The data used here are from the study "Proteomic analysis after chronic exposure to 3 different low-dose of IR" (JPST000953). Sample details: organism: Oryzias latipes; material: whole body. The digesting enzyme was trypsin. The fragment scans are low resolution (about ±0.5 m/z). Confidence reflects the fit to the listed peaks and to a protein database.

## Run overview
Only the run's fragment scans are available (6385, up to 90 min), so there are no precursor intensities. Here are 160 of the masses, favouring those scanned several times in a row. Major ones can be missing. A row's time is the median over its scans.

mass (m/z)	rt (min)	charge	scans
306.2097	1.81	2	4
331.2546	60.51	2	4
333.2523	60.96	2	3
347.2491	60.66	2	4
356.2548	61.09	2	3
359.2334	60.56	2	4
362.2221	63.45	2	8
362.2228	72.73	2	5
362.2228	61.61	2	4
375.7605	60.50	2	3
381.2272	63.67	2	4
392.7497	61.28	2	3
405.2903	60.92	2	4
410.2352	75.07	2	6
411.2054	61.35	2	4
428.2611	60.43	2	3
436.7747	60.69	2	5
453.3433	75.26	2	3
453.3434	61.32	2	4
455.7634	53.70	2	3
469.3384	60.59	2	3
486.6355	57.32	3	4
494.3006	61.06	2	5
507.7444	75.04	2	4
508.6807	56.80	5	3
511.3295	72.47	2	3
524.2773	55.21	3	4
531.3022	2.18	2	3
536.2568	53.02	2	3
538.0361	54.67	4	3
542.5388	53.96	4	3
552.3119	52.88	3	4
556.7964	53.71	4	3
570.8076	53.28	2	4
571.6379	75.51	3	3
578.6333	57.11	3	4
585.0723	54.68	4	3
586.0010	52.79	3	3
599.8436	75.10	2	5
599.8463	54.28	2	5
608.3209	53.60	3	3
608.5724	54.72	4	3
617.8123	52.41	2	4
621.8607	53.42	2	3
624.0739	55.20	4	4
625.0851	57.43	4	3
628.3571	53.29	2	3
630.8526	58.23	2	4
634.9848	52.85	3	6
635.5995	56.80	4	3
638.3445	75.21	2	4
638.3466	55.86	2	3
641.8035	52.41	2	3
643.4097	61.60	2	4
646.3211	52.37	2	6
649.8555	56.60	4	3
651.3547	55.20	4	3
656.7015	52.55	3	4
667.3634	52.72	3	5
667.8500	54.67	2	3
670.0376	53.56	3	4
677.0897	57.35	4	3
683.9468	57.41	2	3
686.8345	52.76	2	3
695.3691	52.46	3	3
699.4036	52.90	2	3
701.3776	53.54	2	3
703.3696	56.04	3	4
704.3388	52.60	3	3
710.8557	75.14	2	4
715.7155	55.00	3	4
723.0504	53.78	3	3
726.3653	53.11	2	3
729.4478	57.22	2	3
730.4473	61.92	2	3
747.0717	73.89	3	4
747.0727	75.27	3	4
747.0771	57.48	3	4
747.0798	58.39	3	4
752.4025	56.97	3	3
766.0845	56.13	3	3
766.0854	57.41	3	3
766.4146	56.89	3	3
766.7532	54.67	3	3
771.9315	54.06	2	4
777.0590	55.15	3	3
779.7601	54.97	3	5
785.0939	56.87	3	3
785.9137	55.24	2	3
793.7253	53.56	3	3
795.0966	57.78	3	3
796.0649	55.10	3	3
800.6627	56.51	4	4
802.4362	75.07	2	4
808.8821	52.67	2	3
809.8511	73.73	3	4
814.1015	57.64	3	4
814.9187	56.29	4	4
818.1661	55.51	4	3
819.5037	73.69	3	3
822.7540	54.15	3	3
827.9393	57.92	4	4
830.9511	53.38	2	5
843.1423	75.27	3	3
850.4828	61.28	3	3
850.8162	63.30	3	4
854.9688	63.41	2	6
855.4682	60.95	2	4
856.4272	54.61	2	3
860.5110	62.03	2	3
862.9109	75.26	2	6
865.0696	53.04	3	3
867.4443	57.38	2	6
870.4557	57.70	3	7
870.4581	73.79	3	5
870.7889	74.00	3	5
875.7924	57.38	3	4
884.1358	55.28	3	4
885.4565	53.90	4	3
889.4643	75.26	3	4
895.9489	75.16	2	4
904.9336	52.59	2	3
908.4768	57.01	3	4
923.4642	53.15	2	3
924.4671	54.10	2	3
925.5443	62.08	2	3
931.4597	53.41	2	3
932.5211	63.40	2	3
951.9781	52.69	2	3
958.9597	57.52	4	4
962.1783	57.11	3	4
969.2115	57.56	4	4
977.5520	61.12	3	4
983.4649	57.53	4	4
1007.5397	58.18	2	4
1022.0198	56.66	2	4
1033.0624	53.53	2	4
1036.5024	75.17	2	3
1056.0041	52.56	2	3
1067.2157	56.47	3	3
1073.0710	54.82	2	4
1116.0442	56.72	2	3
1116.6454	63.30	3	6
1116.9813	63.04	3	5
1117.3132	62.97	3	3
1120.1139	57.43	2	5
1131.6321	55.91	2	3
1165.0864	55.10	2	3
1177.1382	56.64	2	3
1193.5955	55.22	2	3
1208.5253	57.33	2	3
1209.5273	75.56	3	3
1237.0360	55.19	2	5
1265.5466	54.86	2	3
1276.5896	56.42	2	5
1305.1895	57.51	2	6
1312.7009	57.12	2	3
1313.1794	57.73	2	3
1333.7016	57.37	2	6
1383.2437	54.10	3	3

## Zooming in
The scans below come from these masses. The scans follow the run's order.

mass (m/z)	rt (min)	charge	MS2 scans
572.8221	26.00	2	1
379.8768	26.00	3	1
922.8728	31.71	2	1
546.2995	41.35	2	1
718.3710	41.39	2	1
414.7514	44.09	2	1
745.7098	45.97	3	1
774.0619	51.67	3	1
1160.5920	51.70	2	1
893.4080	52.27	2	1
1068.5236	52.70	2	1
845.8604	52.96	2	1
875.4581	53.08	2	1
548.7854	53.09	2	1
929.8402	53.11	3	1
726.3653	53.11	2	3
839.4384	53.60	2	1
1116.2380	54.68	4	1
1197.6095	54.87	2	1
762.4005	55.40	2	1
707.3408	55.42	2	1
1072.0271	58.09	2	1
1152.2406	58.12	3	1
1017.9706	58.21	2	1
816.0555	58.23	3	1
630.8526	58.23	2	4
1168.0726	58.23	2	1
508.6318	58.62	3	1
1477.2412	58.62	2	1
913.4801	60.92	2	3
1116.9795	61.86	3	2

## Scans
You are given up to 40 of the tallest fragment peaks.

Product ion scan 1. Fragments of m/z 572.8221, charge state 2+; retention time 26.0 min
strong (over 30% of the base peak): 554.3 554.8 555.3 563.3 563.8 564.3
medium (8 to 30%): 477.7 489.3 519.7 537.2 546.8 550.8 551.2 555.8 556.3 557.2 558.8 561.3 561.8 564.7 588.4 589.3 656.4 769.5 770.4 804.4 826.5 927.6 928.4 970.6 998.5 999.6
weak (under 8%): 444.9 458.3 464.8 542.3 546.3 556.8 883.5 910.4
Interpreted peaks: 489.3 (y5), 557.2 (b5), 563.8 (p-H2O²⁺), 588.4 (y6), 656.4 (b6), 769.5 (b7), 770.4 (b7 isotope), 826.5 (b8), 910.4 (b9-NH3), 927.6 (b9), 970.6 (a10), 998.5 (b10), 999.6 (b10 isotope)
Peptide: AAREEVLGTAK
Probability: 99%

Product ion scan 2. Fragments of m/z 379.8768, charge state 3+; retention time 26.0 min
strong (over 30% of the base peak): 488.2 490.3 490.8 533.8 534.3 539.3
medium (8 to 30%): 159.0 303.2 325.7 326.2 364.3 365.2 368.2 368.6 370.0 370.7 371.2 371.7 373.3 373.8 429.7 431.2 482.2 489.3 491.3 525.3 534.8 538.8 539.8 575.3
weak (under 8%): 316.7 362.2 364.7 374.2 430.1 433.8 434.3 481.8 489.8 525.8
Interpreted peaks: 159.0 (b2), 303.2 (y2), 316.7 (b6-H2O²⁺), 325.7 (b6²⁺), 365.2 (y7²⁺), 431.2 (y4), 433.8 (y8²⁺), 482.2 (b10²⁺), 488.2 (y5), 489.3 (y5 isotope), 490.3 (y9²⁺), 533.8 (y10²⁺)
Peptide: ASLHIQGGAQR
Probability: 99%

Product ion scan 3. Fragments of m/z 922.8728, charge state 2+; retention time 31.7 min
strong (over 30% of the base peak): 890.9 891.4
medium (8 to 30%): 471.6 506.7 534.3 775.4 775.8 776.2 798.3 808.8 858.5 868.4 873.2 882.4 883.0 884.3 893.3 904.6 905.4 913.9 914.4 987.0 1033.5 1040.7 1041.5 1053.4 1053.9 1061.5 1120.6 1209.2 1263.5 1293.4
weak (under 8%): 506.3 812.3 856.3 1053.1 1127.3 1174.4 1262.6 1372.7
Interpreted peaks: 534.3 (y6), 775.8 (y15²⁺), 812.3 (b7), 868.4 (y9-H2O), 913.9 (p-H2O²⁺), 1033.5 (y10), 1174.4 (b10), 1262.6 (y13), 1293.4 (b11-H2O), 1372.7 (y14-H2O)
Peptide: FM(+15.99)C(+57.02)QGGDFTNHDGTGGK
Probability: 90%

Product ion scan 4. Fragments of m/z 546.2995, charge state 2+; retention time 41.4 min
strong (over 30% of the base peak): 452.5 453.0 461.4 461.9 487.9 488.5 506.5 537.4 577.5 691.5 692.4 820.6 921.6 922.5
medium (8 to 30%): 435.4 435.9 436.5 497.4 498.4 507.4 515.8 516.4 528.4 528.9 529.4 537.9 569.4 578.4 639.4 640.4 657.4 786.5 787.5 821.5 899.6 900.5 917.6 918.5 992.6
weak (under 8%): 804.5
Interpreted peaks: 435.4 (y3), 461.4 (y8²⁺), 488.5 (y4-H2O), 506.5 (y4), 507.4 (y4 isotope), 537.4 (p-H2O²⁺), 569.4 (b6-NH3), 577.5 (y5), 578.4 (y5 isotope), 639.4 (b7-H2O), 640.4 (b7-NH3), 657.4 (b7), 691.5 (y6), 692.4 (y6 isotope), 786.5 (b8-H2O), 787.5 (b8-NH3), 804.5 (b8), 820.6 (y7), 821.5 (y7 isotope), 899.6 (b9-H2O), 900.5 (b9-NH3), 917.6 (b9), 918.5 (b9 isotope), 921.6 (y8), 922.5 (y8 isotope), 992.6 (y9)
Peptide: VATENAAFIR
Probability: 99%

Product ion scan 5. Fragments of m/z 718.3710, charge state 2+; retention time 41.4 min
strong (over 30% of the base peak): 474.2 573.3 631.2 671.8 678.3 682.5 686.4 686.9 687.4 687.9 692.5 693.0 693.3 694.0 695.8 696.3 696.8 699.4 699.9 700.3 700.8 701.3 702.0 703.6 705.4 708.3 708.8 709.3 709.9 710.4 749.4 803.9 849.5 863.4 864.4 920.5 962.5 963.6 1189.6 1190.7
Interpreted peaks: 474.2 (b4), 573.3 (b5), 678.3 (y6), 687.4 (b6), 709.3 (p-H2O²⁺), 749.4 (y7), 863.4 (y8), 864.4 (y8 isotope), 962.5 (y9), 963.6 (y9 isotope), 1189.6 (y11)
Peptide: VM(+15.99)QVVNADAM(+15.99)VVK
Probability: 99%

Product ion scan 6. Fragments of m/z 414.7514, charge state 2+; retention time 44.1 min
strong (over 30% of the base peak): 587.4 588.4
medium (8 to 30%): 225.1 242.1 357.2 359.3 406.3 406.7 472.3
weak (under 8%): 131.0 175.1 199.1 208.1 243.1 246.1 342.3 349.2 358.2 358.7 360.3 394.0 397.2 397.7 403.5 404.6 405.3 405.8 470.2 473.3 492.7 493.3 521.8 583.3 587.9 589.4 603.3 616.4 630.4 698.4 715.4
Interpreted peaks: 175.1 (y1), 225.1 (b2-NH3), 242.1 (b2), 246.1 (y2), 342.3 (y3-NH3), 357.2 (b3), 359.3 (y3), 360.3 (y3 isotope), 405.8 (p-H2O²⁺), 406.7 (p-NH3²⁺), 470.2 (b4), 472.3 (y4), 583.3 (b5), 587.4 (y5), 698.4 (y6-NH3), 715.4 (y6)
Peptide: LQDLLAR
Probability: 30%
Other candidates: LQDILAR (30%); IQDLLAR (30%)

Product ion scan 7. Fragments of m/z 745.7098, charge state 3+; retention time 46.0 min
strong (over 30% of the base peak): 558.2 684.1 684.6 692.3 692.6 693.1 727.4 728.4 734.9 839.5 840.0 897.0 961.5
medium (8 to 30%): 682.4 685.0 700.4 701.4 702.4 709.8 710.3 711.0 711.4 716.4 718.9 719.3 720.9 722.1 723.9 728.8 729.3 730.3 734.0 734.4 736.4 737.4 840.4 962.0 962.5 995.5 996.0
Interpreted peaks: 558.2 (b5), 684.1 (y18³⁺), 700.4 (y6), 718.9 (b13²⁺), 839.5 (y15²⁺), 897.0 (y16²⁺), 961.5 (y17²⁺), 995.5 (b18²⁺)
Peptide: ANKEDPGYQ(+0.98)VAVYVDKPNAR
Probability: 75%
Other candidates: ANKEDPGYQVAVYVDKPN(+0.98)AR (5%)

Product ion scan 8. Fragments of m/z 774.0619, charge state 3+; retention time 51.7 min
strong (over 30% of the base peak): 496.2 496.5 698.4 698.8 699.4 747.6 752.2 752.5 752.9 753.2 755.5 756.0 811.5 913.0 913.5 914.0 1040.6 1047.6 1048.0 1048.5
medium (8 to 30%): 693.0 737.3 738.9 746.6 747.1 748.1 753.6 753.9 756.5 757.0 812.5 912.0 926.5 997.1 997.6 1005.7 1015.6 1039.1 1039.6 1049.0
Interpreted peaks: 496.5 (y4), 698.4 (y6), 698.8 (y18³⁺), 746.6 (b13-H2O²⁺ or b7-NH3), 755.5 (b13²⁺), 811.5 (y7), 812.5 (y7 isotope), 912.0 (y15²⁺), 913.0 (b16²⁺), 926.5 (y8), 997.1 (y17²⁺), 1005.7 (b9), 1040.6 (y9), 1047.6 (y18²⁺)
Peptide: ILTGIKHELQM(+15.99)NDLSDYGTR
Probability: 90%

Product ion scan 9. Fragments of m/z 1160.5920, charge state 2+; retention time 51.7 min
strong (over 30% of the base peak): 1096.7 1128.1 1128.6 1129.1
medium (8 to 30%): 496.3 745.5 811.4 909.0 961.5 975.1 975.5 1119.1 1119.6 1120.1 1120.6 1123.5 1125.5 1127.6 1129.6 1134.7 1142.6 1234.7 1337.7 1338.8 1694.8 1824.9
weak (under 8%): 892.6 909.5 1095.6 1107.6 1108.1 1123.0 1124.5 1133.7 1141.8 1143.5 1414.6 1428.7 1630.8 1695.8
Interpreted peaks: 496.3 (y4), 745.5 (b7-H2O), 811.4 (y7), 892.6 (b8), 909.5 (y8-NH3), 1133.7 (b10), 1428.7 (y12), 1694.8 (y14), 1695.8 (y14 isotope), 1824.9 (b16)
Peptide: ILTGIKHELQM(+15.99)NDLSDYGTR
Probability: 90%

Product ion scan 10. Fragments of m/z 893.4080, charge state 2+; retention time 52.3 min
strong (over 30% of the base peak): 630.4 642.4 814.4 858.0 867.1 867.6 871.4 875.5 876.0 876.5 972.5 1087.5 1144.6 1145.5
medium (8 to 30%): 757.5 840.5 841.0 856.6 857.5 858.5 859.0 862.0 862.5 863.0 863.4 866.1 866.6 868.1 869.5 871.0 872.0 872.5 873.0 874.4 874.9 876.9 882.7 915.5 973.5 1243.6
Interpreted peaks: 630.4 (y6), 642.4 (b5), 814.4 (b7), 871.4 (b8), 915.5 (y9), 972.5 (y10), 973.5 (y10 isotope), 1087.5 (y11), 1144.6 (y12), 1145.5 (y12 isotope), 1243.6 (y13)
Peptide: M(+15.99)FTFVGN(+0.98)GPTSPSDPSK
Probability: 90%

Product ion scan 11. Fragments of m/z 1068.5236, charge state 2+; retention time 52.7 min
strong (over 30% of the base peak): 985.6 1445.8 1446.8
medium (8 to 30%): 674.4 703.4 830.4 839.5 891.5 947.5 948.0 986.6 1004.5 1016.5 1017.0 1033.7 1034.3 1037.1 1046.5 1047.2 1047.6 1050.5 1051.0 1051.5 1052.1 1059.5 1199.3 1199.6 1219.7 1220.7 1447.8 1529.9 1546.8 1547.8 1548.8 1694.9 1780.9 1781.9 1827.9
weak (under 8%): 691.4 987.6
Interpreted peaks: 674.4 (b6-NH3), 691.4 (b6), 703.4 (y5), 947.5 (y16²⁺), 985.6 (y8), 986.6 (y8 isotope), 1046.5 (b9-H2O), 1047.6 (b9-NH3), 1059.5 (p-H2O²⁺), 1219.7 (y10), 1220.7 (y10 isotope), 1445.8 (y12), 1446.8 (y12 isotope), 1529.9 (y13-NH3), 1546.8 (y13), 1547.8 (y13 isotope), 1780.9 (y15)
Peptide: NQLSFTPEFSPGKTYEYK
Probability: 90%

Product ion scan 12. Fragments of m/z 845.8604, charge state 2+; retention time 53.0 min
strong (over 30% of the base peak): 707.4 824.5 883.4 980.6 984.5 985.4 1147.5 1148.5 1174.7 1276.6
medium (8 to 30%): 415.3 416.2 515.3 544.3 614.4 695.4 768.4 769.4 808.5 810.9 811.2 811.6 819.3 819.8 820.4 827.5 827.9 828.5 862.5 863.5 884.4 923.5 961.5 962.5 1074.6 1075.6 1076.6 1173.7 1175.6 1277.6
Interpreted peaks: 415.3 (b4), 544.3 (b5), 695.4 (y11²⁺), 707.4 (b6), 768.4 (y6), 769.4 (y6 isotope), 808.5 (b7), 883.4 (y7), 884.4 (y7 isotope), 923.5 (b8), 984.5 (y8), 985.4 (y8 isotope), 1147.5 (y9), 1148.5 (y9 isotope), 1276.6 (y10), 1277.6 (y10 isotope)
Peptide: SDVLEYTDDDFESR
Probability: 90%

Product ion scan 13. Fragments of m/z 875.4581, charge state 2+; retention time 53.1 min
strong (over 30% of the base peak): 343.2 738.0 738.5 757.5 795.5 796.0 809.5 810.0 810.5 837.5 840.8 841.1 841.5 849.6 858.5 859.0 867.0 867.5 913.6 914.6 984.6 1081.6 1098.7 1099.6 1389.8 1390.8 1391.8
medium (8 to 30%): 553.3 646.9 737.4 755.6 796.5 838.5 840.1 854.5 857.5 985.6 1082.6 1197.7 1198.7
Interpreted peaks: 343.2 (y3), 553.3 (b4), 737.4 (y6-H2O or y13²⁺), 755.6 (y6), 837.5 (b7), 913.6 (y8), 914.6 (y8 isotope), 984.6 (y9), 985.6 (y9 isotope), 1098.7 (y10), 1099.6 (y10 isotope), 1197.7 (y11), 1198.7 (y11 isotope), 1389.8 (b12-H2O), 1390.8 (b12-H2O isotope)
Peptide: IYFEVNAGTFKHPIN
Probability: 99%

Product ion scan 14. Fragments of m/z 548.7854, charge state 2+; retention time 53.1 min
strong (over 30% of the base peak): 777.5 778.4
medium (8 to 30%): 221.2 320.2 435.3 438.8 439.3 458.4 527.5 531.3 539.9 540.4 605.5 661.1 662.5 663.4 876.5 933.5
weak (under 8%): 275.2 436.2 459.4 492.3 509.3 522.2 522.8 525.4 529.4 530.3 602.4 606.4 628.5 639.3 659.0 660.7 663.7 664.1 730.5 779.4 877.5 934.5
Interpreted peaks: 221.2 (b2), 320.2 (b3), 435.3 (b4), 436.2 (b4 isotope), 438.8 (y8²⁺), 458.4 (y4), 459.4 (y4 isotope), 492.3 (b5), 539.9 (p-H2O²⁺), 605.5 (y5), 639.3 (b6), 662.5 (y6), 663.4 (y6 isotope), 777.5 (y7), 778.4 (y7 isotope), 876.5 (y8), 877.5 (y8 isotope), 933.5 (y9), 934.5 (y9 isotope)
Peptide: YGVN(+0.98)GFPTLK
Probability: 99%

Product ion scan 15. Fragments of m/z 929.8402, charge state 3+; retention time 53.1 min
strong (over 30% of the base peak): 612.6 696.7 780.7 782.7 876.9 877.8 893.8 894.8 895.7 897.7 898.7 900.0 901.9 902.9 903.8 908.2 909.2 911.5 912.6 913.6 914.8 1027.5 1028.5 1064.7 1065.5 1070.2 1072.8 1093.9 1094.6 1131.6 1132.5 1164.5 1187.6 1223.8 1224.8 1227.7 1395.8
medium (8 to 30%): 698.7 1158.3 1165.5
Interpreted peaks: 696.7 (y15²⁺), 698.7 (b15²⁺), 780.7 (y17²⁺), 782.7 (b17²⁺), 893.8 (y19²⁺), 913.6 (y9), 914.8 (y9 isotope), 1223.8 (y13), 1224.8 (y13 isotope), 1227.7 (b13), 1395.8 (b15)
Peptide: KAEPAPAPAPAPEPAPAPAAAPAIDLSAVK selected as M+1
Probability: 60%

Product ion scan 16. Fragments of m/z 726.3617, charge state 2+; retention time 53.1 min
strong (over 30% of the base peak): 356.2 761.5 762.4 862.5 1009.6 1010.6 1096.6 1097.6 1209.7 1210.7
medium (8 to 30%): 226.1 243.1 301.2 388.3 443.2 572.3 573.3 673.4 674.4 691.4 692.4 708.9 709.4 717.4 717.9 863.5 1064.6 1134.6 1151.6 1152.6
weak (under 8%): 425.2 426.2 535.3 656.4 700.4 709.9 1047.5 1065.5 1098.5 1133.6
Relative to scan 11, this peptide measures about 684.32 Da lighter. Shared peaks include scan 11's b6. Shifted by that mass: scan 11's y8 to 301.2 (y3 here), y10 to 535.3 (y5 here), y12 to 761.5 (y7 here), y13 to 862.5 (y8 here), y15 to 1096.6 (y10 here).
Interpreted peaks: 226.1 (b2-NH3), 243.1 (b2), 301.2 (y3), 356.2 (b3), 388.3 (y4), 425.2 (b4-H2O), 443.2 (b4), 535.3 (y5), 572.3 (b5-H2O), 673.4 (b6-H2O), 674.4 (b6-NH3), 691.4 (b6), 692.4 (b6 isotope), 717.4 (p-H2O²⁺), 761.5 (y7), 762.4 (y7 isotope), 862.5 (y8), 863.5 (y8 isotope), 1009.6 (y9), 1010.6 (y9 isotope), 1047.5 (b9-NH3), 1064.6 (b9), 1065.5 (b9 isotope), 1096.6 (y10), 1097.6 (y10 isotope), 1133.6 (b10-H2O), 1134.6 (b10-NH3), 1151.6 (b10), 1152.6 (b10 isotope), 1209.7 (y11), 1210.7 (y11 isotope)
Peptide: NQLSFTPEFSPGK
Probability: 99%

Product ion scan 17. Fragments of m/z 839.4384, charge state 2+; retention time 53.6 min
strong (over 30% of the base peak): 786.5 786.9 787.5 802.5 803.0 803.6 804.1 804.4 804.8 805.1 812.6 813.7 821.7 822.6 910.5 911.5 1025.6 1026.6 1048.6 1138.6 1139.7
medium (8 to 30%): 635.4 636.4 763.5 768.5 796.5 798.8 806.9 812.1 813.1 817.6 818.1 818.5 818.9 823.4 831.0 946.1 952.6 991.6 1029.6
Interpreted peaks: 635.4 (y5 or b6-H2O), 763.5 (y6), 768.5 (b7), 910.5 (y7), 911.5 (y7 isotope), 1025.6 (y8), 1026.6 (y8 isotope), 1138.6 (y9), 1139.7 (y9 isotope)
Peptide: PAENKLDFQLEAFR
Probability: 90%

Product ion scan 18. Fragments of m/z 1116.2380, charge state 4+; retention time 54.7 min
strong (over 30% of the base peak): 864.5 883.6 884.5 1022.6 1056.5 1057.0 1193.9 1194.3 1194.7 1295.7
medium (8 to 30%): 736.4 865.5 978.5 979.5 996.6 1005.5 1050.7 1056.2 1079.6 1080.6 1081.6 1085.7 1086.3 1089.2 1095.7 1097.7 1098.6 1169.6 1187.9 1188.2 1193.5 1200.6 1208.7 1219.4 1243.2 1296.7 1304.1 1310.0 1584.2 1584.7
Interpreted peaks: 736.4 (y6), 864.5 (y8), 883.6 (b8), 884.5 (b8 isotope), 1005.5 (y10-NH3 or b19²⁺), 1022.6 (y10), 1056.5 (y28³⁺), 1089.2 (y19²⁺), 1095.7 (b10), 1169.6 (y11), 1193.9 (y32³⁺), 1208.7 (b11), 1295.7 (b12), 1296.7 (b12 isotope)
Peptide: DVRVPC(+57.02)GVPDISPSAC(+57.02)DAIDC(+57.02)C(+57.02)HDGQSC(+57.02)YFGTGATVQC(+57.02)TK selected as M+1
Probability: 85%

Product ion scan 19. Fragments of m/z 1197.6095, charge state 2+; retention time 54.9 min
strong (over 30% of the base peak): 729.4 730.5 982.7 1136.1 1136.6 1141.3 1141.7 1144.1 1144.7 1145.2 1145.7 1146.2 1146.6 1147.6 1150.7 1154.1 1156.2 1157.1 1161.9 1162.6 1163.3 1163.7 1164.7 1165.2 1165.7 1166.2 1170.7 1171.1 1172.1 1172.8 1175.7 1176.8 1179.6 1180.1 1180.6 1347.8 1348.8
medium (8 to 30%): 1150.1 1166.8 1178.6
Interpreted peaks: 729.4 (y7), 1147.6 (y11), 1347.8 (y13), 1348.8 (y13 isotope)
Peptide: TYVYKYEVSLM(+15.99)TGLPEEGLGK selected as M+1
Probability: 55%

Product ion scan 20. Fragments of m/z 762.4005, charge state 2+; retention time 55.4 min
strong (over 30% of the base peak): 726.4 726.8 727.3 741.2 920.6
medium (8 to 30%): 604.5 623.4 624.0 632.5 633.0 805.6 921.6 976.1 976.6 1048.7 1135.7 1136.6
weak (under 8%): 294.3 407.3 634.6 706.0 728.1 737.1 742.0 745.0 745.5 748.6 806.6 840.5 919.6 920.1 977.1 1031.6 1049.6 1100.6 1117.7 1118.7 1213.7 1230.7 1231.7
Interpreted peaks: 294.3 (y2), 407.3 (y3), 604.5 (b5), 623.4 (y11-H2O²⁺), 632.5 (y11²⁺), 634.6 (y5), 706.0 (y12²⁺), 748.6 (y6), 805.6 (y7), 806.6 (y7 isotope), 920.6 (y8), 921.6 (y8 isotope), 976.6 (a9), 1031.6 (y9-NH3), 1048.7 (y9), 1049.6 (y9 isotope), 1100.6 (b10-NH3), 1135.7 (y10), 1136.6 (y10 isotope), 1213.7 (b11-NH3), 1230.7 (b11), 1231.7 (b11 isotope)
Peptide: LFQSQN(+0.98)GNNLLFK
Probability: 90%

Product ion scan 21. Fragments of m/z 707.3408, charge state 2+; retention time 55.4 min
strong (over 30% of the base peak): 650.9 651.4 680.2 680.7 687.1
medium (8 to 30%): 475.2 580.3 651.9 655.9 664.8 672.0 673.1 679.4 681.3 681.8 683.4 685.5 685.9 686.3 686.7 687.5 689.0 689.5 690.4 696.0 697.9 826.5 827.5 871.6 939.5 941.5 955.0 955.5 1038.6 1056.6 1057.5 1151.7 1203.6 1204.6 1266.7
Interpreted peaks: 580.3 (y5), 650.9 (y11²⁺), 679.4 (y6), 826.5 (y7), 827.5 (y7 isotope), 941.5 (y8), 1056.6 (y9), 1057.5 (y9 isotope), 1203.6 (y10), 1204.6 (y10 isotope)
Peptide: IPFDDFVSC(+57.02)SVK
Probability: 99%

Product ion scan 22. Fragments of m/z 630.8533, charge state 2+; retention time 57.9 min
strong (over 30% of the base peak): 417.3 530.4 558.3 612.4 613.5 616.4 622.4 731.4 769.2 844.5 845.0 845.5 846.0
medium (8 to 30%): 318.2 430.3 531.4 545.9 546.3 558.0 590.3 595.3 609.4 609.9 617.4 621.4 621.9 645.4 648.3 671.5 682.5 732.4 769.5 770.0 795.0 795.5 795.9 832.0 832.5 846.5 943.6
Interpreted peaks: 318.2 (b3), 417.3 (b4), 530.4 (b5), 531.4 (b5 isotope), 545.9 (y10²⁺), 616.4 (y6), 617.4 (y6 isotope), 621.9 (p-H2O²⁺), 645.4 (b6), 731.4 (y7), 732.4 (y7 isotope), 844.5 (y8), 943.6 (y9)
Peptide: GLFVIDGN(+0.98)GVLR
Probability: 70%

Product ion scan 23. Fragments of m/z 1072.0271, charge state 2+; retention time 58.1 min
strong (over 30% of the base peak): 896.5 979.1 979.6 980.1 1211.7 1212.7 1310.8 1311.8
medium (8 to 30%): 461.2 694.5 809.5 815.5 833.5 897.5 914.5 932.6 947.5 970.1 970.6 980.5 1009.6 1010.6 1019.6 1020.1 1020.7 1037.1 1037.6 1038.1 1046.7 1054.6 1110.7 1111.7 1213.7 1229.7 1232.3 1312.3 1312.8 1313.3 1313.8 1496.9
Interpreted peaks: 694.5 (y6), 809.5 (y7), 815.5 (b8-H2O), 833.5 (b8), 896.5 (y8), 897.5 (y8 isotope), 914.5 (b9-H2O), 932.6 (b9), 970.1 (y18-H2O²⁺), 979.1 (y18²⁺), 1009.6 (y9), 1010.6 (y9 isotope), 1110.7 (y10), 1111.7 (y10 isotope), 1211.7 (y11), 1212.7 (y11 isotope), 1229.7 (b12-H2O), 1310.8 (y12), 1311.8 (y12 isotope), 1496.9 (y14)
Peptide: VSPM(+15.99)TDSVVTTISDATAEFR
Probability: 90%

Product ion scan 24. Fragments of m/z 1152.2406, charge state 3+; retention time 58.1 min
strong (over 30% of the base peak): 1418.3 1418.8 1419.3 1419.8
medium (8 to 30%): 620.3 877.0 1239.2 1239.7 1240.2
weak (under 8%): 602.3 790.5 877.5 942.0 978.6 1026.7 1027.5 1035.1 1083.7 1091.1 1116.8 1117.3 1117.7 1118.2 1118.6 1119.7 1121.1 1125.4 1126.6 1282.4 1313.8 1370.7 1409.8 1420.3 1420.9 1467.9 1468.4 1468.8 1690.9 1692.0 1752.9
Interpreted peaks: 602.3 (b6-H2O), 620.3 (b6), 790.5 (y8), 877.0 (y18²⁺), 978.6 (b9), 1026.7 (y10), 1091.1 (y22²⁺), 1239.2 (y25²⁺), 1418.3 (y28²⁺), 1752.9 (y18)
Peptide: YGGQDVPNFPAQLSVEPAVDTSGVHVFGPGVEGK
Probability: 90%

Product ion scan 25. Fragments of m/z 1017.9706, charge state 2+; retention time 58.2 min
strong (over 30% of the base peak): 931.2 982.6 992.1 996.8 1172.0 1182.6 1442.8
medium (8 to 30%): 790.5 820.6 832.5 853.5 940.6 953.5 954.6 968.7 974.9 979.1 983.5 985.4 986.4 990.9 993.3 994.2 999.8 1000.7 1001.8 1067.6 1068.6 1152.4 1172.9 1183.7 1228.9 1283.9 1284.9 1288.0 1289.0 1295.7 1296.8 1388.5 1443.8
Interpreted peaks: 790.5 (y7), 853.5 (b8), 931.2 (y16²⁺), 953.5 (y8), 968.7 (b9), 1067.6 (y9), 1068.6 (y9 isotope), 1182.6 (y10), 1183.7 (y10 isotope), 1295.7 (y11), 1296.8 (y11 isotope), 1442.8 (y12), 1443.8 (y12 isotope)
Peptide: SSPSYAFIDNYGC(+57.02)LLDGR
Probability: 90%

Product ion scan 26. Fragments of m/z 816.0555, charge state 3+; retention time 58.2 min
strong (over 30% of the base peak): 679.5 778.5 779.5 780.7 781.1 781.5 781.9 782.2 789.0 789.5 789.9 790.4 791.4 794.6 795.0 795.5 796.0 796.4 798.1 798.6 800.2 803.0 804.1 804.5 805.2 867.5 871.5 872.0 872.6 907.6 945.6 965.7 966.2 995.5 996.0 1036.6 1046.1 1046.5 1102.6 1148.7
Interpreted peaks: 679.5 (y5), 778.5 (y6), 779.5 (y6 isotope), 871.5 (y14²⁺), 907.6 (y7), 995.5 (y16²⁺), 1036.6 (y8), 1046.1 (y17²⁺), 1102.6 (y18²⁺)
Peptide: ELLTTM(+15.99)GDRFTEEEVDELFR
Probability: 90%

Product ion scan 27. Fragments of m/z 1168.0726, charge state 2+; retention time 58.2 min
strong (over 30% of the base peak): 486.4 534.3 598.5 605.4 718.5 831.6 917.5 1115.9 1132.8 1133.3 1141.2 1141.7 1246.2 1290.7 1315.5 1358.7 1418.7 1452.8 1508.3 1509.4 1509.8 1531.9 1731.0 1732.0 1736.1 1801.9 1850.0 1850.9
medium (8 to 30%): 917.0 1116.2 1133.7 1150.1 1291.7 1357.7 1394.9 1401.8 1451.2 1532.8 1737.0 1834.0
Interpreted peaks: 534.3 (y4), 605.4 (y5), 718.5 (y6), 831.6 (y7), 917.5 (b9), 1290.7 (y11), 1291.7 (y11 isotope), 1357.7 (b13-H2O), 1358.7 (b13-NH3), 1401.8 (y12-NH3), 1418.7 (y12), 1531.9 (y13), 1532.8 (y13 isotope), 1731.0 (b16), 1732.0 (b16 isotope), 1801.9 (b17), 1834.0 (y16)
Peptide: DVSSLSSQLQDSQELLAEETR
Probability: 90%

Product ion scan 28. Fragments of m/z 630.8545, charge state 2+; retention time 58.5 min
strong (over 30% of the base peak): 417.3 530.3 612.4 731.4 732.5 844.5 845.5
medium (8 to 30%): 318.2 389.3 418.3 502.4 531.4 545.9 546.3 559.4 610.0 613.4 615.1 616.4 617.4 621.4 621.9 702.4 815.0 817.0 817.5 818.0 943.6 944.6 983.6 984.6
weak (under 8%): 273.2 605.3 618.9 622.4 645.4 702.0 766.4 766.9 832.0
Interpreted peaks: 318.2 (b3), 389.3 (a4), 417.3 (b4), 418.3 (b4 isotope), 502.4 (a5), 530.3 (b5), 531.4 (b5 isotope), 545.9 (y10²⁺), 559.4 (y5), 616.4 (y6), 617.4 (y6 isotope), 621.9 (p-H2O²⁺), 645.4 (b6), 702.4 (b7), 731.4 (y7), 732.5 (y7 isotope), 817.5 (b8), 844.5 (y8), 845.5 (y8 isotope), 943.6 (y9), 944.6 (y9 isotope)
Peptide: GLFVIDGN(+0.98)GVLR
Probability: 98%

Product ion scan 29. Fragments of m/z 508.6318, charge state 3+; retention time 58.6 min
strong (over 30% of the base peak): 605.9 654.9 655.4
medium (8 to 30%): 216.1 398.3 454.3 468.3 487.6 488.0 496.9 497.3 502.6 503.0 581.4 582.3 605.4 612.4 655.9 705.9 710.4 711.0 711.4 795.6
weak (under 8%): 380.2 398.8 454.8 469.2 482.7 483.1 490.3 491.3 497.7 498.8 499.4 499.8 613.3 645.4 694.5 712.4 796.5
Interpreted peaks: 216.1 (b2), 398.3 (y7²⁺), 468.3 (y4), 469.2 (y4 isotope), 502.6 (p-H2O³⁺), 581.4 (y5), 605.4 (y11²⁺), 612.4 (b6-H2O), 654.9 (y12²⁺), 694.5 (y6), 795.6 (y7), 796.5 (y7 isotope)
Peptide: NTVDSLVTILIHAK
Probability: 90%

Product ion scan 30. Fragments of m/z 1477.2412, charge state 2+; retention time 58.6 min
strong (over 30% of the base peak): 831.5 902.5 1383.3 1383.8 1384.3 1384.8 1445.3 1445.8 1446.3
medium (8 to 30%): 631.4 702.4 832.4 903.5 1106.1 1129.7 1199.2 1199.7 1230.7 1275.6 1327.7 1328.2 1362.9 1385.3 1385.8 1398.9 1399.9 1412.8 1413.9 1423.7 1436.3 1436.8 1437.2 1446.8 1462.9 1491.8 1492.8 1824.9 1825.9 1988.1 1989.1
Interpreted peaks: 631.4 (b6), 702.4 (b7), 831.5 (b8), 832.4 (b8 isotope), 902.5 (b9), 903.5 (b9 isotope), 1106.1 (b20²⁺), 1129.7 (y10), 1230.7 (y22²⁺), 1275.6 (b12), 1412.8 (y26-H2O²⁺), 1445.8 (y13-NH3), 1462.9 (y13), 1491.8 (b14), 1492.8 (b14 isotope), 1824.9 (b17), 1825.9 (y16)
Peptide: (-17.03)-QTAPIHAEAPEFTDM(+15.99)SVEQEILVTGIK
Probability: 90%

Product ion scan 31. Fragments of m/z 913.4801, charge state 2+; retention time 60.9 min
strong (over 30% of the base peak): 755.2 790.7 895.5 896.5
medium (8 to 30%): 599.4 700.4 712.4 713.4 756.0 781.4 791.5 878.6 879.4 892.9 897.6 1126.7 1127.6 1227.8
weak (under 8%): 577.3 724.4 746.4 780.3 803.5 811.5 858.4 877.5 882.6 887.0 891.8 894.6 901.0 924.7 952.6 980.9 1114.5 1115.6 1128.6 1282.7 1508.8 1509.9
Interpreted peaks: 599.4 (y4), 700.4 (b7), 712.4 (y5), 755.2 (y13²⁺), 781.4 (y14-H2O²⁺), 790.7 (y14²⁺), 811.5 (y6), 924.7 (y7), 1114.5 (b11), 1126.7 (y9), 1227.8 (b12), 1282.7 (y11), 1508.8 (y13), 1509.9 (y13 isotope)
Peptide: VFAPEGVSDLVLNFYR
Probability: 99%

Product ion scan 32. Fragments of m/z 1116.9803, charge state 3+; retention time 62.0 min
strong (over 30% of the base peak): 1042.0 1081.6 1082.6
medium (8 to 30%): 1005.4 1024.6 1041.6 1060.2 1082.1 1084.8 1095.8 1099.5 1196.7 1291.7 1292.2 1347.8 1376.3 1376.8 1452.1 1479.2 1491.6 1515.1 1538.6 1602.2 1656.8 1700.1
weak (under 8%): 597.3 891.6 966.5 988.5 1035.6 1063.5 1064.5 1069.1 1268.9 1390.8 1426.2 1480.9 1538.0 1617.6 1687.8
Interpreted peaks: 597.3 (b6), 1041.6 (y31³⁺), 1291.7 (y25²⁺), 1347.8 (y26²⁺), 1376.8 (y27²⁺), 1452.1 (y14)
Peptide: ILPTATGLPVELSLYSAAVAVAAVEIKPTLSPR selected as M+1
Probability: 60%

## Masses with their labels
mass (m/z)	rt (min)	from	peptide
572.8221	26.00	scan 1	AAREEVLGTAK
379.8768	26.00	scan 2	ASLHIQGGAQR
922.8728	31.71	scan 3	FM(+15.99)C(+57.02)QGGDFTNHDGTGGK
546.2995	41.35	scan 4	VATENAAFIR
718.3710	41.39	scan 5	VM(+15.99)QVVNADAM(+15.99)VVK
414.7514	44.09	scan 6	LQDLLAR (I or L uncertain)
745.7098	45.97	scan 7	ANKEDPGYQ(+0.98)VAVYVDKPNAR (uncertain)
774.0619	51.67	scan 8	ILTGIKHELQM(+15.99)NDLSDYGTR
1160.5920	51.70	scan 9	ILTGIKHELQM(+15.99)NDLSDYGTR
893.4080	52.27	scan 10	M(+15.99)FTFVGN(+0.98)GPTSPSDPSK
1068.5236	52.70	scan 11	NQLSFTPEFSPGKTYEYK
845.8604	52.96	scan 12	SDVLEYTDDDFESR
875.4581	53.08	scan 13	IYFEVNAGTFKHPIN
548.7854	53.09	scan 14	YGVN(+0.98)GFPTLK
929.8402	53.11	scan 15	KAEPAPAPAPAPEPAPAPAAAPAIDLSAVK selected as M+1 (uncertain)
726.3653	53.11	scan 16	NQLSFTPEFSPGK
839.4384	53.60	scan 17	PAENKLDFQLEAFR
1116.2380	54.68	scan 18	DVRVPC(+57.02)GVPDISPSAC(+57.02)DAIDC(+57.02)C(+57.02)HDGQSC(+57.02)YFGTGATVQC(+57.02)TK selected as M+1
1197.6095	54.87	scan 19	TYVYKYEVSLM(+15.99)TGLPEEGLGK selected as M+1 (uncertain)
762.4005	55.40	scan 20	LFQSQN(+0.98)GNNLLFK
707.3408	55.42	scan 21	IPFDDFVSC(+57.02)SVK
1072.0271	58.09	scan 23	VSPM(+15.99)TDSVVTTISDATAEFR
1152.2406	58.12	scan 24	YGGQDVPNFPAQLSVEPAVDTSGVHVFGPGVEGK
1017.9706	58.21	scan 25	SSPSYAFIDNYGC(+57.02)LLDGR
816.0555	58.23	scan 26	ELLTTM(+15.99)GDRFTEEEVDELFR
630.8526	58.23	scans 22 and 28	GLFVIDGN(+0.98)GVLR
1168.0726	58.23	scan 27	DVSSLSSQLQDSQELLAEETR
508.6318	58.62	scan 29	NTVDSLVTILIHAK
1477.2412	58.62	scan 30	(-17.03)-QTAPIHAEAPEFTDM(+15.99)SVEQEILVTGIK
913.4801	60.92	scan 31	VFAPEGVSDLVLNFYR
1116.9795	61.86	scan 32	ILPTATGLPVELSLYSAAVAVAAVEIKPTLSPR selected as M+1 (uncertain)